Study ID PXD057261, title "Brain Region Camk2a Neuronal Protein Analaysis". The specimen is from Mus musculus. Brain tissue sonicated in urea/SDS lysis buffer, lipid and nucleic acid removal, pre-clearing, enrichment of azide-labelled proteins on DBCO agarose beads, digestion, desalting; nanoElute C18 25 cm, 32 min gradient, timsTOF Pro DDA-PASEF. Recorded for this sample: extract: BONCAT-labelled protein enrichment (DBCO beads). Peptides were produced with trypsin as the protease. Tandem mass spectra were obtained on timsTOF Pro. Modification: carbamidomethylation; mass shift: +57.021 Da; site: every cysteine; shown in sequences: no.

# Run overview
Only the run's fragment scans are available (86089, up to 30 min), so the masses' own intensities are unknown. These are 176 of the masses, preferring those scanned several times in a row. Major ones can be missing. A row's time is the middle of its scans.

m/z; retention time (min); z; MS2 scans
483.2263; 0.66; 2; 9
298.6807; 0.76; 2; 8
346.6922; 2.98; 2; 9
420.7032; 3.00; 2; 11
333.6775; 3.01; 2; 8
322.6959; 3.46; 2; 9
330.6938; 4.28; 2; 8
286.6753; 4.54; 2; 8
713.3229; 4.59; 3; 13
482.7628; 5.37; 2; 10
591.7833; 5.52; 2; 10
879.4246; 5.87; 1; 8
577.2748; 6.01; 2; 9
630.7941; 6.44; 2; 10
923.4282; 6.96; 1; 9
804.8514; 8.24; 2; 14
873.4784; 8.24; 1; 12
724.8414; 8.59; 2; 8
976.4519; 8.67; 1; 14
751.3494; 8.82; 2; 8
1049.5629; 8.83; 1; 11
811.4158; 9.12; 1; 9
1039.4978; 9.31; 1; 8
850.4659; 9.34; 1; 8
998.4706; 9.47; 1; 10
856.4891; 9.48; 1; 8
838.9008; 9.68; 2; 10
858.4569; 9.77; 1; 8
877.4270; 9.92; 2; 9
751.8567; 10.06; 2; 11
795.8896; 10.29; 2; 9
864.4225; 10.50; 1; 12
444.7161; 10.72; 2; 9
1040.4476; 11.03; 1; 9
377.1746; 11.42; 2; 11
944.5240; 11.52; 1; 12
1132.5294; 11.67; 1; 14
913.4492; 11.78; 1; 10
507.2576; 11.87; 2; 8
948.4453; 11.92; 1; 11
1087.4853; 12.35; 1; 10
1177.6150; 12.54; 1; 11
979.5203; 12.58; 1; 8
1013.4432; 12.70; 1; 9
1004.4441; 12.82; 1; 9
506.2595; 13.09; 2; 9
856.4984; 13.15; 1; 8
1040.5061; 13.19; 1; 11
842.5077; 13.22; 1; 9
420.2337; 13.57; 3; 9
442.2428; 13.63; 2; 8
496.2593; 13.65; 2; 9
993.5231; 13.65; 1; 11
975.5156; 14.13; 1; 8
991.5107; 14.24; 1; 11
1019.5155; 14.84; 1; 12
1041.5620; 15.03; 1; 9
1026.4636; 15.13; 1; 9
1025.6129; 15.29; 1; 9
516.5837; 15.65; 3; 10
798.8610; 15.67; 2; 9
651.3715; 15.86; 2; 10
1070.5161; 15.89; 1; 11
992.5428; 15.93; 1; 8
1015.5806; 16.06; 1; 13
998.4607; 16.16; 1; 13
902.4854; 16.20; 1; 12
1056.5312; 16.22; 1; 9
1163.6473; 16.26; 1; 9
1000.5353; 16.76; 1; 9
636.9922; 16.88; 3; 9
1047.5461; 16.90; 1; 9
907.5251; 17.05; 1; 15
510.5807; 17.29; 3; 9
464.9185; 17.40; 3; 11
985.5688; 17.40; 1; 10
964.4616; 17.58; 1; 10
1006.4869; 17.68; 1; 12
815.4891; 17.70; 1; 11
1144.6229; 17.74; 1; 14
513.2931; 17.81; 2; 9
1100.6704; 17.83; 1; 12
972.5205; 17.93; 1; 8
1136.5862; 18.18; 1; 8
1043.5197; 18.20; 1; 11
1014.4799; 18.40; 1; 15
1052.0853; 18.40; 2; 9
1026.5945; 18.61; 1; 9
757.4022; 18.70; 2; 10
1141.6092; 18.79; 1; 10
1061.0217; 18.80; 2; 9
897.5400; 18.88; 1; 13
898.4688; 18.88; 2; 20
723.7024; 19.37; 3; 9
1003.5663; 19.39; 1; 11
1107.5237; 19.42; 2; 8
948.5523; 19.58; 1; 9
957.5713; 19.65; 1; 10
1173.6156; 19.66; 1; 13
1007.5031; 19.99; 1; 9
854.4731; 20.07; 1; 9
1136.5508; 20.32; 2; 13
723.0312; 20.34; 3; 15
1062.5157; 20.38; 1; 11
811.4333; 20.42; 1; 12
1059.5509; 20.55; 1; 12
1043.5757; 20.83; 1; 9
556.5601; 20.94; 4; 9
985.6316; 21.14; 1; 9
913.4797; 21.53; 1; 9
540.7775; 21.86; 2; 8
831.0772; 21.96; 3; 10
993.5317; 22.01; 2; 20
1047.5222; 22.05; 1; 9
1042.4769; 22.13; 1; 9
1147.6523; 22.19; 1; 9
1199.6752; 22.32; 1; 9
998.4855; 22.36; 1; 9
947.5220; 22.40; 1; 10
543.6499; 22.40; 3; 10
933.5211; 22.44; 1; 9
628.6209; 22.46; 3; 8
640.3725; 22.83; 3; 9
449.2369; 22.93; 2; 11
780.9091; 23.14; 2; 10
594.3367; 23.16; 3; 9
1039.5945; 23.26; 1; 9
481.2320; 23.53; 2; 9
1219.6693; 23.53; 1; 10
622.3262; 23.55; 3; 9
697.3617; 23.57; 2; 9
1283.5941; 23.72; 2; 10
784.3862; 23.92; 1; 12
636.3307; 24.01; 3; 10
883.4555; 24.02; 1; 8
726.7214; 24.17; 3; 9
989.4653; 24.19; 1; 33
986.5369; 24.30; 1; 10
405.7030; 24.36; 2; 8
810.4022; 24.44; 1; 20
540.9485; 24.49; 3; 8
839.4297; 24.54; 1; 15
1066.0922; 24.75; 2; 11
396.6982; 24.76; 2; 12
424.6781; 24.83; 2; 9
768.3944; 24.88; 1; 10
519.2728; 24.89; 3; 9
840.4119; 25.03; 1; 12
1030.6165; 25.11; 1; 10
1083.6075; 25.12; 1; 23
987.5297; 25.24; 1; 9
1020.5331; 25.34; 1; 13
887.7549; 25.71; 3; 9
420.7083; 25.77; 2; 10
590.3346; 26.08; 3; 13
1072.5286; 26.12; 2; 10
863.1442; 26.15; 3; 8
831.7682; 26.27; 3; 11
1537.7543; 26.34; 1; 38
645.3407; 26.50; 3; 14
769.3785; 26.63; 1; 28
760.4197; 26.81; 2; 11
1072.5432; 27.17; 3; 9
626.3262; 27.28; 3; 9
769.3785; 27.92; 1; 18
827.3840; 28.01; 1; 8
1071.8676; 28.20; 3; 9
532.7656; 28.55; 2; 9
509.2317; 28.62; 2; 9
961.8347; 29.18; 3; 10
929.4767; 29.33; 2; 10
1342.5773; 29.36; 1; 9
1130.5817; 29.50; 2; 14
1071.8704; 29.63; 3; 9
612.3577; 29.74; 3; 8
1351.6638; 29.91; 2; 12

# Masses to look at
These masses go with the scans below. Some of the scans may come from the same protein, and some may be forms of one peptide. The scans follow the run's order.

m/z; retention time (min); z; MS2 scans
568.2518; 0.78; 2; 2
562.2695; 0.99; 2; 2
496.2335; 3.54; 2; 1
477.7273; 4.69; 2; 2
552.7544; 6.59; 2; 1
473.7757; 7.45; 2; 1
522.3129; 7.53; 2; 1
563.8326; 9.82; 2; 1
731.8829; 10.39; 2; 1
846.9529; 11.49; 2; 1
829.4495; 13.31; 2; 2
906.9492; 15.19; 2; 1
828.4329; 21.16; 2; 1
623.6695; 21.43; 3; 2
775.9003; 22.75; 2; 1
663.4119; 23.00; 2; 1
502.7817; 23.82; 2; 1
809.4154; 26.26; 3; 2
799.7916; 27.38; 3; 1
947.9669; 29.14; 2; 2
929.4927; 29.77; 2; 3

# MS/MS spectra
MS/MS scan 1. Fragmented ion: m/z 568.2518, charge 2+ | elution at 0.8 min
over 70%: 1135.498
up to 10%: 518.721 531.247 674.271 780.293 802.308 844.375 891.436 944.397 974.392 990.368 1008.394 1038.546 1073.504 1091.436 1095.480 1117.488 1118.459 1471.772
Labelled peaks: 891.436 (y8) | 674.271 (b6) | 1135.498 (prec)
Potential peptides:
#1 EDGSREEGTR | uncertain
Source protein: IQ motif and SEC7 domain-containing protein 2 (Iqsec2, Q5DU25), if the peptide is right

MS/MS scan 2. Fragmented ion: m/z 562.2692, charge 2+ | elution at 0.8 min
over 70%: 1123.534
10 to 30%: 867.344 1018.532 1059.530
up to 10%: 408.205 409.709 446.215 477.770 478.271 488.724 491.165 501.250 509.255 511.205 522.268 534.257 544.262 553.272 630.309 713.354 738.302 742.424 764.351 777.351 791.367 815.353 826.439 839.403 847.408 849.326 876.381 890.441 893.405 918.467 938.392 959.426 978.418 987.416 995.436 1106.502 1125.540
Labelled peaks: 738.302 (y6) | 867.344 (y7) | 995.436 (y8) | 876.381 (b7) | 849.326 (y7-H2O) | 978.418 (y8-NH3) | 959.426 (b8-H2O) | 553.272 (prec-H2O²⁺) | 1123.534 (prec)
Potential peptides:
#1 KKEDDMETK | secure
Source protein: Protein phosphatase methylesterase 1 (Ppme1, Q8BVQ5)

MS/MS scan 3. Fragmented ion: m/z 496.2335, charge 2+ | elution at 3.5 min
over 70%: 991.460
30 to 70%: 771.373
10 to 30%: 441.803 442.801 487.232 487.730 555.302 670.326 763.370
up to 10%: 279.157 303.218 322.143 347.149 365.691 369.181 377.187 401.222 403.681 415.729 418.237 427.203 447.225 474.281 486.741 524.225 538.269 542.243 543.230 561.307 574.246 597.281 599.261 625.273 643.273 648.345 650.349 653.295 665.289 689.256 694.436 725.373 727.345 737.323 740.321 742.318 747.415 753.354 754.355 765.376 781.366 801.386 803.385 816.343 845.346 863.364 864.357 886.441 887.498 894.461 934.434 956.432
Labelled peaks: 303.218 (y2) | 418.237 (y3) | 555.302 (y4) | 670.326 (y5) | 771.373 (y6) | 934.434 (y7) | 322.143 (b3) | 689.256 (b6) | 845.346 (b7) | 401.222 (y3-NH3) | 538.269 (y4-NH3) | 653.295 (y5-NH3) | 753.354 (y6-H2O) | 754.355 (y6-NH3) | 377.187 (y6-H2O²⁺) | 487.232 (prec-H2O²⁺) | 991.460 (prec) | 487.730 (prec-H2O²⁺ 13C)
Potential peptides:
#1 GYTDHDRK | secure
Source protein: cGMP-dependent 3',5'-cyclic phosphodiesterase (Pde2a, Q922S4)

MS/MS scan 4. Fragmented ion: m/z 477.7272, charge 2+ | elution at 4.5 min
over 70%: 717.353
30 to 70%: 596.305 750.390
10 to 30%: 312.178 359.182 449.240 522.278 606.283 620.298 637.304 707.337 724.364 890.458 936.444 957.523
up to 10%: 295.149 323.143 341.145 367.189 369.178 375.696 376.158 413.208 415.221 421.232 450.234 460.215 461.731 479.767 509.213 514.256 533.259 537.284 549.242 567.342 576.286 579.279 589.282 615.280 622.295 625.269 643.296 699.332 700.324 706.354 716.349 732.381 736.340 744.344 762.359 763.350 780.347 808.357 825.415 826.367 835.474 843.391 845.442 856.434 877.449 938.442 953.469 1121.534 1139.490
Labelled peaks: 312.178 (y2) | 449.240 (y3) | 596.305 (y4) | 724.364 (y5) | 825.415 (y6) | 413.208 (y6²⁺) | 643.296 (b5) | 780.347 (b6) | 295.149 (y2-NH3) | 579.279 (y4-NH3) | 707.337 (y5-NH3) | 341.145 (b3-H2O) | 625.269 (b5-H2O)
Potential peptides:
#1 ETQFHHR | secure
Source protein: IQ motif and SEC7 domain-containing protein 2 (Iqsec2, Q5DU25)

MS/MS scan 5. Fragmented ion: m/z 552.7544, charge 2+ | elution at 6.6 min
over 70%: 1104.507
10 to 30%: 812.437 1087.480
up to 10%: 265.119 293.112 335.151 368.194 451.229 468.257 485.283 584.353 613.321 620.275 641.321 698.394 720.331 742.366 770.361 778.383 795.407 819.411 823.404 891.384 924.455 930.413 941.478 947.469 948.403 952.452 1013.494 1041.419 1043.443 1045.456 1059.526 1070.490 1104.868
Labelled peaks: 335.151 (y2) | 891.384 (y7) | 948.403 (y8) | 641.321 (b6) | 770.361 (b7) | 742.366 (a7) | 1104.507 (prec)
Potential peptides:
#1 RGPGCLECR | probable
Source protein: IQ motif and SEC7 domain-containing protein 2 (Iqsec2, Q5DU25)

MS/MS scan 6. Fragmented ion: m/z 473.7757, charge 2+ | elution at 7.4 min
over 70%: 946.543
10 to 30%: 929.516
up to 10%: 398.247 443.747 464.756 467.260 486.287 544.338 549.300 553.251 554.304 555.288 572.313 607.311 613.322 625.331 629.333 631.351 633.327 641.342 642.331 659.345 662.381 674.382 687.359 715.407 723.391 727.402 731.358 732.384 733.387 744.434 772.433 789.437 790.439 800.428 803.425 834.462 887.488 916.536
Labelled peaks: 549.300 (y5) | 662.381 (y6) | 790.439 (y8) | 398.247 (b4) | 572.313 (b6) | 659.345 (b7) | 772.433 (b8) | 715.407 (y7-H2O) | 554.304 (b6-H2O) | 555.288 (b6-NH3) | 631.351 (a7) | 744.434 (a8) | 946.543 (prec)
Potential peptides:
#1 RGALSSSLR | secure
Source protein: IQ motif and SEC7 domain-containing protein 2 (Iqsec2, Q5DU25)

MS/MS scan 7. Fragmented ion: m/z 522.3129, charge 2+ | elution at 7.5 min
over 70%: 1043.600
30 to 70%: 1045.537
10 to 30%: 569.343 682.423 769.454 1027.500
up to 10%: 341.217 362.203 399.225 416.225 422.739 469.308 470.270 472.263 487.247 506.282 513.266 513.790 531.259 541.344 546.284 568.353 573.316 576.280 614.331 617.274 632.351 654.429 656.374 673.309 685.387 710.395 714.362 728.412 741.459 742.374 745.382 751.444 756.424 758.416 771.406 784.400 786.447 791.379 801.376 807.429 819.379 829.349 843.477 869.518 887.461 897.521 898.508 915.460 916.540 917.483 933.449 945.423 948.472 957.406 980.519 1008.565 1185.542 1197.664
Labelled peaks: 362.203 (y3) | 470.270 (b4) | 569.343 (b5) | 682.423 (b6) | 769.454 (b7) | 897.521 (b8) | 756.424 (y7-H2O) | 751.444 (b7-H2O) | 541.344 (a5) | 654.429 (a6) | 741.459 (a7) | 869.518 (a8)
Potential peptides:
#1 IREAVISQK | secure
Source protein: cGMP-dependent 3',5'-cyclic phosphodiesterase (Pde2a, Q922S4)

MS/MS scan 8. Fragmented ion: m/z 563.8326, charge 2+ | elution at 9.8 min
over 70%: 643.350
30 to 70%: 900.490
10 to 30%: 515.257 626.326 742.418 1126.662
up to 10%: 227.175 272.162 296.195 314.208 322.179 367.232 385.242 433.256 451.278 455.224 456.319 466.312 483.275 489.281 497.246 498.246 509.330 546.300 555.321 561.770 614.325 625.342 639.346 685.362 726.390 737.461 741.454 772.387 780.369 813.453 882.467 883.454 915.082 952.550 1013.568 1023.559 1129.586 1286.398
Labelled peaks: 489.281 (y4) | 546.300 (y5) | 643.350 (y6) | 322.179 (y6²⁺) | 742.418 (y7) | 813.453 (y8) | 900.490 (y9) | 1013.568 (y10) | 227.175 (b2) | 314.208 (b3) | 385.242 (b4) | 625.342 (y6-H2O) | 626.326 (y6-NH3) | 882.467 (y9-H2O) | 883.454 (y9-NH3) | 296.195 (b3-H2O) | 367.232 (b4-H2O) | 555.321 (prec-NH3²⁺) | 1126.662 (prec) | 272.162 (internal LSA) | 497.246 (internal PGGER)
Potential peptides:
#1 LLSAVPGGERK | secure
Source protein: IQ motif and SEC7 domain-containing protein 2 (Iqsec2, Q5DU25)

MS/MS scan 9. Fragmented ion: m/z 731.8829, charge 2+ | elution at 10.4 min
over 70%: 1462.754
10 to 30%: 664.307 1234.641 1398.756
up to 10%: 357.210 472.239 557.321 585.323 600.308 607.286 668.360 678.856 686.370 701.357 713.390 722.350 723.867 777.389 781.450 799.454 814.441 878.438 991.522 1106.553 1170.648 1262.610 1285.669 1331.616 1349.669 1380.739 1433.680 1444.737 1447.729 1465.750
Labelled peaks: 607.286 (y5) | 664.307 (y6) | 777.389 (y7) | 878.438 (y8) | 991.522 (y9) | 1106.553 (y10) | 1234.641 (y11) | 1349.669 (y12) | 357.210 (b3) | 472.239 (b4) | 585.323 (b5) | 686.370 (b6) | 799.454 (b7) | 600.308 (y6-CH4SO) | 713.390 (y7-CH4SO) | 814.441 (y8-CH4SO) | 1170.648 (y11-CH4SO) | 1285.669 (y12-CH4SO) | 668.360 (b6-H2O) | 781.450 (b7-H2O) | 1462.754 (prec)
Potential peptides:
#1 LDKDLTIGQM(+15.99)QGK | secure
Source protein: Protein phosphatase methylesterase 1 (Ppme1, Q8BVQ5)

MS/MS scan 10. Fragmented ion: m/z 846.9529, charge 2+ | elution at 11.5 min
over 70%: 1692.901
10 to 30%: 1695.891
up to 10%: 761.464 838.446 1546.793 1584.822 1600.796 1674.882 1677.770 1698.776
Labelled peaks: 761.464 (b7) | 1546.793 (b17) | 838.446 (prec-NH3²⁺) | 1692.901 (prec)
Potential peptides:
#1 LPSRPPLPGSGGSQSGAK | uncertain
Source protein: Protein phosphatase methylesterase 1 (Ppme1, Q8BVQ5), if the peptide is right

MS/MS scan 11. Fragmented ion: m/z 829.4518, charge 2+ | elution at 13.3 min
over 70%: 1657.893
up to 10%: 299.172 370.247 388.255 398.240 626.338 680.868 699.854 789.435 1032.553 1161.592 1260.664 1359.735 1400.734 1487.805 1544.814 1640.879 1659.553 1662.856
Labelled peaks: 388.255 (y3) | 789.435 (y6) | 1032.553 (y8) | 1161.592 (y9) | 1260.664 (y10) | 1359.735 (y11) | 1487.805 (y12) | 1544.814 (y13) | 299.172 (b3) | 398.240 (b4) | 699.854 (b12²⁺) | 370.247 (y3-H2O) | 1657.893 (prec)
Potential peptides:
#1 LGQVVEDKQCIQLK | secure
Source protein: cGMP-dependent 3',5'-cyclic phosphodiesterase (Pde2a, Q922S4)

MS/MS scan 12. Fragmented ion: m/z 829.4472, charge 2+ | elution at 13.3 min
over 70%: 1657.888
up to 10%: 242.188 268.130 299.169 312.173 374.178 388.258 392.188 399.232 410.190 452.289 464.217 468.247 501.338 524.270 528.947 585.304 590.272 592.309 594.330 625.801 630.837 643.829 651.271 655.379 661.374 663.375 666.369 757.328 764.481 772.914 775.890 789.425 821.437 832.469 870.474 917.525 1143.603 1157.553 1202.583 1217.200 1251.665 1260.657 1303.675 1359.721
Same precursor as scan 11 and at about the same time. Recurring here: scan 11's b3, y3, y6, y10 and y11.
Labelled peaks: 388.258 (y3) | 501.338 (y4) | 661.374 (y5) | 789.425 (y6) | 917.525 (y7) | 1260.657 (y10) | 630.837 (y10²⁺) | 1359.721 (y11) | 772.914 (y13²⁺) | 299.169 (b3) | 1157.553 (b10) | 242.188 (y2-H2O) | 1143.603 (y9-H2O) | 1657.888 (prec)
Potential peptides:
#1 LGQVVEDKQCIQLK | secure
Source protein: cGMP-dependent 3',5'-cyclic phosphodiesterase (Pde2a, Q922S4)

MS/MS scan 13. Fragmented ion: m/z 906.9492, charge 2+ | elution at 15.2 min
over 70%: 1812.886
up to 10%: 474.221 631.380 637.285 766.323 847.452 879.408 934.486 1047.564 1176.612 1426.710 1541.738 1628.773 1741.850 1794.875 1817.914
Labelled peaks: 631.380 (y5) | 847.452 (y7) | 934.486 (y8) | 1047.564 (y9) | 1176.612 (y10) | 1426.710 (y12) | 1541.738 (y13) | 1628.773 (y14) | 1741.850 (y15) | 474.221 (b5) | 637.285 (b6) | 766.323 (b7) | 879.408 (b8) | 1812.886 (prec)
Potential peptides:
#1 ALSDSYELSTDLQDKK | secure
Source protein: IQ motif and SEC7 domain-containing protein 2 (Iqsec2, Q5DU25)

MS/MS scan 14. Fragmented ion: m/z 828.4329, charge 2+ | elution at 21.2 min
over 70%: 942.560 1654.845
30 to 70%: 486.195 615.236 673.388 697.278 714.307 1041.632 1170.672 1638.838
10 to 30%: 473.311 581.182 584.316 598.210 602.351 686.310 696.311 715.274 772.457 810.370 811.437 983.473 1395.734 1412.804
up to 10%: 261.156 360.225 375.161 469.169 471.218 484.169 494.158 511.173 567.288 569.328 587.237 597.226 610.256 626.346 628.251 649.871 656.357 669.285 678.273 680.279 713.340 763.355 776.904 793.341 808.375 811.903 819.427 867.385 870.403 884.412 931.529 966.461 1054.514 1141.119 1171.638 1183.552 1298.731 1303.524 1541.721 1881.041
Labelled peaks: 261.156 (y2) | 360.225 (y3) | 473.311 (y4) | 602.351 (y5) | 673.388 (y6) | 772.457 (y7) | 942.560 (y9) | 1041.632 (y10) | 1170.672 (y11) | 1298.731 (y12) | 649.871 (y12²⁺) | 486.195 (b4) | 615.236 (b5) | 714.307 (b6) | 884.412 (b8) | 983.473 (b9) | 1054.514 (b10) | 1183.552 (b11) | 656.357 (y6-NH3) | 469.169 (b4-NH3) | 597.226 (b5-H2O) | 598.210 (b5-NH3) | 697.278 (b6-NH3) | 810.370 (b7-NH3) | 867.385 (b8-NH3) | 966.461 (b9-NH3) | 686.310 (a6) | 819.427 (prec-H2O²⁺) | 471.218 (internal NQEV)
Potential peptides:
#1 NENQEVIGVAELVNK | secure
Source protein: cGMP-dependent 3',5'-cyclic phosphodiesterase (Pde2a, Q922S4)

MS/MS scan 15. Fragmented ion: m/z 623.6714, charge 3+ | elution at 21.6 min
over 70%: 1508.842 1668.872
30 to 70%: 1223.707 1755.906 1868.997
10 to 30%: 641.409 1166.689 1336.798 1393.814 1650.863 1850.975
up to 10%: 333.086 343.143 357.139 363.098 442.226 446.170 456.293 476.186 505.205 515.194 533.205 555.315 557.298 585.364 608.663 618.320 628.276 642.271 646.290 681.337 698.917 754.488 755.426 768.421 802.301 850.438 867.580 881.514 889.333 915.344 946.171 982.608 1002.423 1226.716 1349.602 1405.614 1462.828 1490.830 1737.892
Labelled peaks: 456.293 (y4) | 641.409 (y6) | 754.488 (y7) | 867.580 (y8) | 982.608 (y9) | 1166.689 (y11) | 1223.707 (y12) | 1336.798 (y13) | 1393.814 (y14) | 1508.842 (y15) | 1668.872 (y16) | 1755.906 (y17) | 476.186 (b4) | 533.205 (b5) | 646.290 (b6) | 1002.423 (b10) | 1490.830 (y15-H2O) | 1650.863 (y16-H2O) | 1737.892 (y17-H2O) | 343.143 (b3-H2O) | 515.194 (b5-H2O) | 628.276 (b6-H2O) | 505.205 (a5) | 1868.997 (prec) | 333.086 (internal CN(+0.98)G) | 357.139 (internal GPSD) | 363.098 (internal SCN(+0.98)) | 446.170 (internal CN(+0.98)GL)
Potential peptides:
#1 LSCN(+0.98)GLGPSDLLGKPLAR | secure
Source protein: cGMP-dependent 3',5'-cyclic phosphodiesterase (Pde2a, Q922S4)

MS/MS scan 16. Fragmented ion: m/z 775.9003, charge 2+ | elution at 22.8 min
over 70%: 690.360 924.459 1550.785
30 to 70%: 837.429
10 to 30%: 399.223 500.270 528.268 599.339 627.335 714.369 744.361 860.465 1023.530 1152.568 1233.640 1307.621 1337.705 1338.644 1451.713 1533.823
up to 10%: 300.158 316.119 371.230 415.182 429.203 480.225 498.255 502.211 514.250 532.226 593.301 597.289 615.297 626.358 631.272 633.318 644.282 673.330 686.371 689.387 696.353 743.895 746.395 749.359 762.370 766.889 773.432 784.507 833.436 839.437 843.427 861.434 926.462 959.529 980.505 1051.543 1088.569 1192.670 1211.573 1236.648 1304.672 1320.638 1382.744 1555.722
Labelled peaks: 480.225 (y4) | 593.301 (y5) | 690.360 (y6) | 837.429 (y7) | 924.459 (y8) | 1023.530 (y9) | 1152.568 (y10) | 1338.644 (y12) | 1451.713 (y13) | 399.223 (b4) | 528.268 (b5) | 627.335 (b6) | 714.369 (b7) | 861.434 (b8) | 626.358 (y6-CH4SO) | 673.330 (y6-NH3) | 773.432 (y7-CH4SO) | 860.465 (y8-CH4SO) | 959.529 (y9-CH4SO) | 1088.569 (y10-CH4SO) | 1320.638 (y12-H2O) | 696.353 (b7-H2O) | 843.427 (b8-H2O) | 371.230 (a4) | 500.270 (a5) | 599.339 (a6) | 686.371 (a7) | 833.436 (a8) | 743.895 (prec-CH4SO²⁺) | 766.889 (prec-H2O²⁺) | 1550.785 (prec) | 300.158 (internal LGE) | 415.182 (internal GEEV)
Potential peptides:
#1 VLGEEVSFPLTM(+15.99)GR | secure
Source protein: cGMP-dependent 3',5'-cyclic phosphodiesterase (Pde2a, Q922S4)

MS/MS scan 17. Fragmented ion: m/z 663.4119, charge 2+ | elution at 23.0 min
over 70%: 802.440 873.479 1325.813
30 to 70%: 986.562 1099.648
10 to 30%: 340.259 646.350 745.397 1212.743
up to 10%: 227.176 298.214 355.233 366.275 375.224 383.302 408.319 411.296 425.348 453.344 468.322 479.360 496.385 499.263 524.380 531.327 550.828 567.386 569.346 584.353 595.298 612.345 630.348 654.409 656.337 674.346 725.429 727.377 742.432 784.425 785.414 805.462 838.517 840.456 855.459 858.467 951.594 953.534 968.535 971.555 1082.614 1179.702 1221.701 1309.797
Labelled peaks: 375.224 (y3) | 531.327 (y4) | 646.350 (y5) | 802.440 (y7) | 873.479 (y8) | 986.562 (y9) | 1099.648 (y10) | 1212.743 (y11) | 227.176 (b2) | 340.259 (b3) | 453.344 (b4) | 524.380 (b5) | 951.594 (b9) | 1179.702 (b11) | 784.425 (y7-H2O) | 785.414 (y7-NH3) | 855.459 (y8-H2O) | 1082.614 (y10-NH3) | 425.348 (a4) | 496.385 (a5) | 654.409 (prec-H2O²⁺) | 1325.813 (prec) | 298.214 (internal LLA) | 355.233 (internal LLAG) | 411.296 (internal LLLA)
Potential peptides:
#1 LLLLAGVDRLDK | secure
Source protein: Protein phosphatase methylesterase 1 (Ppme1, Q8BVQ5)

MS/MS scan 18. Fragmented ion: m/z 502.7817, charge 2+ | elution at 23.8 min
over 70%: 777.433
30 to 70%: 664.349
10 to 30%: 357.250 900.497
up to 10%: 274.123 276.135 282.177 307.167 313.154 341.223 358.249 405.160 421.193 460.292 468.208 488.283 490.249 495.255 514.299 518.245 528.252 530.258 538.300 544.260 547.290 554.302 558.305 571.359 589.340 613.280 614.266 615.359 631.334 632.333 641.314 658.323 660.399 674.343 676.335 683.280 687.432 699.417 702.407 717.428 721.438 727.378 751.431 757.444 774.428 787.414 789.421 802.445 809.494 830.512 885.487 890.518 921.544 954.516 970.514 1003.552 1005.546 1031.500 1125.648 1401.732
Labelled peaks: 357.250 (y3) | 664.349 (y5) | 777.433 (y6) | 890.518 (y7) | 274.123 (internal LC) | 405.160 (internal CFP) | 421.193 (internal LCF) | 518.245 (internal LCFP)
Potential peptides:
#1 NILCFPIK | probable
Source protein: cGMP-dependent 3',5'-cyclic phosphodiesterase (Pde2a, Q922S4)

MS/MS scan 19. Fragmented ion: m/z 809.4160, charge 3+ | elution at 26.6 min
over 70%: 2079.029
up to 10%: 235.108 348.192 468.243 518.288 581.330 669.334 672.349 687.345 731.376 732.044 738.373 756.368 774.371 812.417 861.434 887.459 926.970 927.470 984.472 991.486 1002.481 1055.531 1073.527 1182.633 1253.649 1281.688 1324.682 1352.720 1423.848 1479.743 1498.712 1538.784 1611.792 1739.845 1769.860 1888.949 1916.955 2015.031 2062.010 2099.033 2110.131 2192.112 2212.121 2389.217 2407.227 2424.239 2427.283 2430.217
Labelled peaks: 1498.712 (y12) | 1611.792 (y13) | 1739.845 (y14) | 926.970 (y15²⁺) | 991.486 (y16²⁺) | 2079.029 (y17) | 2192.112 (y18) | 731.376 (y18³⁺) | 235.108 (b2) | 348.192 (b3) | 1002.481 (b17²⁺) | 2015.031 (y17-CH4SO) | 2062.010 (y17-NH3) | 2099.033 (b18-H2O) | 468.243 (internal PELQ) | 581.330 (internal PELQI) | 927.470 (y15²⁺ 13C)
Potential peptides:
#1 AYIPELQISFM(+15.99)EHIAM(+15.99)PIYK | probable
Source protein: cGMP-dependent 3',5'-cyclic phosphodiesterase (Pde2a, Q922S4)

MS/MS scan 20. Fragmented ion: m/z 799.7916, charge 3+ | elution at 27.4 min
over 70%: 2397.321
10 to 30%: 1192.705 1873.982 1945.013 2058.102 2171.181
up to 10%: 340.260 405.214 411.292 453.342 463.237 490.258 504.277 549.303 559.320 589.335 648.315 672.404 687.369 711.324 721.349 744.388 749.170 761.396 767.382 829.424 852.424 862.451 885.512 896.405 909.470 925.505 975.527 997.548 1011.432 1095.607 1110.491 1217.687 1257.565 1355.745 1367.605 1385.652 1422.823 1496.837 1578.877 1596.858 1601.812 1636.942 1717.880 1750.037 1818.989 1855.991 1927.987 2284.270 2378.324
Against scan 17, the neutral mass is about 1071.54 Da heavier. The peaks in common include scan 17's b3 and b4. Shifted by that mass: that scan's y5 to 1717.880 (y15 here), y7 to 1873.982 (y17 here), y8 to 1945.013 (y18 here), y9 to 2058.102 (y19 here), y10 to 2171.181 (y20 here).
Labelled peaks: 463.237 (y4) | 648.315 (y6) | 761.396 (y7) | 862.451 (y8) | 975.527 (y9) | 1717.880 (y15) | 1873.982 (y17) | 1945.013 (y18) | 2058.102 (y19) | 2171.181 (y20) | 2284.270 (y21) | 340.260 (b3) | 453.342 (b4) | 1422.823 (b13) | 1636.942 (b15) | 1750.037 (b16) | 1855.991 (y17-H2O) | 1927.987 (y18-NH3)
Potential peptides:
#1 LLLLAGVDRLDKDLTIGQMQGK | secure
Source protein: Protein phosphatase methylesterase 1 (Ppme1, Q8BVQ5)
Another precursor seems to contribute: QIYPPINVLPSLSR, 2+, precursor 798.96. Ions: 405.214 (b3) | 559.320 (y5) | 672.404 (y6) | 885.512 (y8) | 1192.705 (y11)

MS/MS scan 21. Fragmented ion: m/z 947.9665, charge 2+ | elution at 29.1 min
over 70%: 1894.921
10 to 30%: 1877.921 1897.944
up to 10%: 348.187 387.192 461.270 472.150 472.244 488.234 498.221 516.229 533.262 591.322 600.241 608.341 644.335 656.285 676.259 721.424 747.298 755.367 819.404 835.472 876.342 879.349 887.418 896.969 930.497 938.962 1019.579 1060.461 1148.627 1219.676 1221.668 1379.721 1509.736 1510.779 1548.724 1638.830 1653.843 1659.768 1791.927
Labelled peaks: 348.187 (y3) | 461.270 (y4) | 608.341 (y5) | 721.424 (y6) | 835.472 (y7) | 1019.579 (y9) | 1148.627 (y10) | 1219.676 (y11) | 1379.721 (y12) | 819.404 (y14²⁺) | 387.192 (b4) | 516.229 (b5) | 676.259 (b6) | 747.298 (b7) | 876.342 (b8) | 1060.461 (b10) | 591.322 (y5-NH3) | 498.221 (b5-H2O) | 488.234 (a5) | 938.962 (prec-H2O²⁺) | 1894.921 (prec)
Potential peptides:
#1 SGLEECAEALNLFLSNK | secure
Source protein: Tetratricopeptide repeat protein 39B (Ttc39b, Q8BYY4)

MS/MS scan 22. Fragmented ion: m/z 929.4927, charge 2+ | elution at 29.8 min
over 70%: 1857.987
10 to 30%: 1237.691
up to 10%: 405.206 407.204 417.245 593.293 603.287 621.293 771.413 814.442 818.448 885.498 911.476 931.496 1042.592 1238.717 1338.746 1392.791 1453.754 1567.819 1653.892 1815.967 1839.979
Labelled peaks: 417.245 (y3) | 814.442 (y6) | 885.498 (y7) | 1237.691 (y11) | 1338.746 (y12) | 1453.754 (y13) | 1653.892 (y15) | 405.206 (b4) | 621.293 (b6) | 818.448 (y15-H2O²⁺) | 603.287 (b6-H2O) | 593.293 (a6) | 1857.987 (prec)
Potential peptides:
#1 GFLSDTPVGVAHFILER | probable
Source protein: IQ motif and SEC7 domain-containing protein 2 (Iqsec2, Q5DU25)

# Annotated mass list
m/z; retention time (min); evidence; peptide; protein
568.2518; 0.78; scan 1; EDGSREEGTR (uncertain); Iqsec2, if the peptide is right
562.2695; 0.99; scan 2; KKEDDMETK; Ppme1
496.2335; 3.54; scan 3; GYTDHDRK; Pde2a
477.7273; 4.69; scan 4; ETQFHHR; Iqsec2
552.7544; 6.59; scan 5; RGPGCLECR; Iqsec2
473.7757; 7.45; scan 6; RGALSSSLR; Iqsec2
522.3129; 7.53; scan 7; IREAVISQK; Pde2a
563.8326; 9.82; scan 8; LLSAVPGGERK; Iqsec2
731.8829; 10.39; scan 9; LDKDLTIGQM(+15.99)QGK; Ppme1
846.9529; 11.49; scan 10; LPSRPPLPGSGGSQSGAK (uncertain); Ppme1, if the peptide is right
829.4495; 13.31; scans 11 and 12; LGQVVEDKQCIQLK; Pde2a
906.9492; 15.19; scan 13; ALSDSYELSTDLQDKK; Iqsec2
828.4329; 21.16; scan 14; NENQEVIGVAELVNK; Pde2a
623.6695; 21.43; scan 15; LSCN(+0.98)GLGPSDLLGKPLAR; Pde2a
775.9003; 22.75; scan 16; VLGEEVSFPLTM(+15.99)GR; Pde2a
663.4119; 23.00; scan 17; LLLLAGVDRLDK; Ppme1
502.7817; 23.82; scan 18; NILCFPIK; Pde2a
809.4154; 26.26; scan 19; AYIPELQISFM(+15.99)EHIAM(+15.99)PIYK; Pde2a
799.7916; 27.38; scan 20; LLLLAGVDRLDKDLTIGQMQGK; Ppme1
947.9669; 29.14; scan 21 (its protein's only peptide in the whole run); SGLEECAEALNLFLSNK; Ttc39b (rests on one peptide)
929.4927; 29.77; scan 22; GFLSDTPVGVAHFILER; Iqsec2

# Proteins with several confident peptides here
- Scans 2, 9, 17 and 20: 4 peptides of Protein phosphatase methylesterase 1 (Ppme1, Q8BVQ5). These scans cover residues 272-280 and 317-338 of its 386 residues. Scan 10 may belong here too.
- Scans 3, 7, 11, 12, 14, 15, 16, 18 and 19: 8 peptides of cGMP-dependent 3',5'-cyclic phosphodiesterase (Pde2a, Q922S4). These scans cover residues 105-113, 115-132, 216-223, 277-304, 500-522 and 852-871 of its 939 residues.
- Scans 4, 5, 6, 8, 13 and 22: 6 peptides of IQ motif and SEC7 domain-containing protein 2 (Iqsec2, Q5DU25). These scans cover residues 94-100, 308-323, 564-572, 769-785, 1036-1046 and 1127-1135 of its 1478 residues. Scan 1 may belong here too.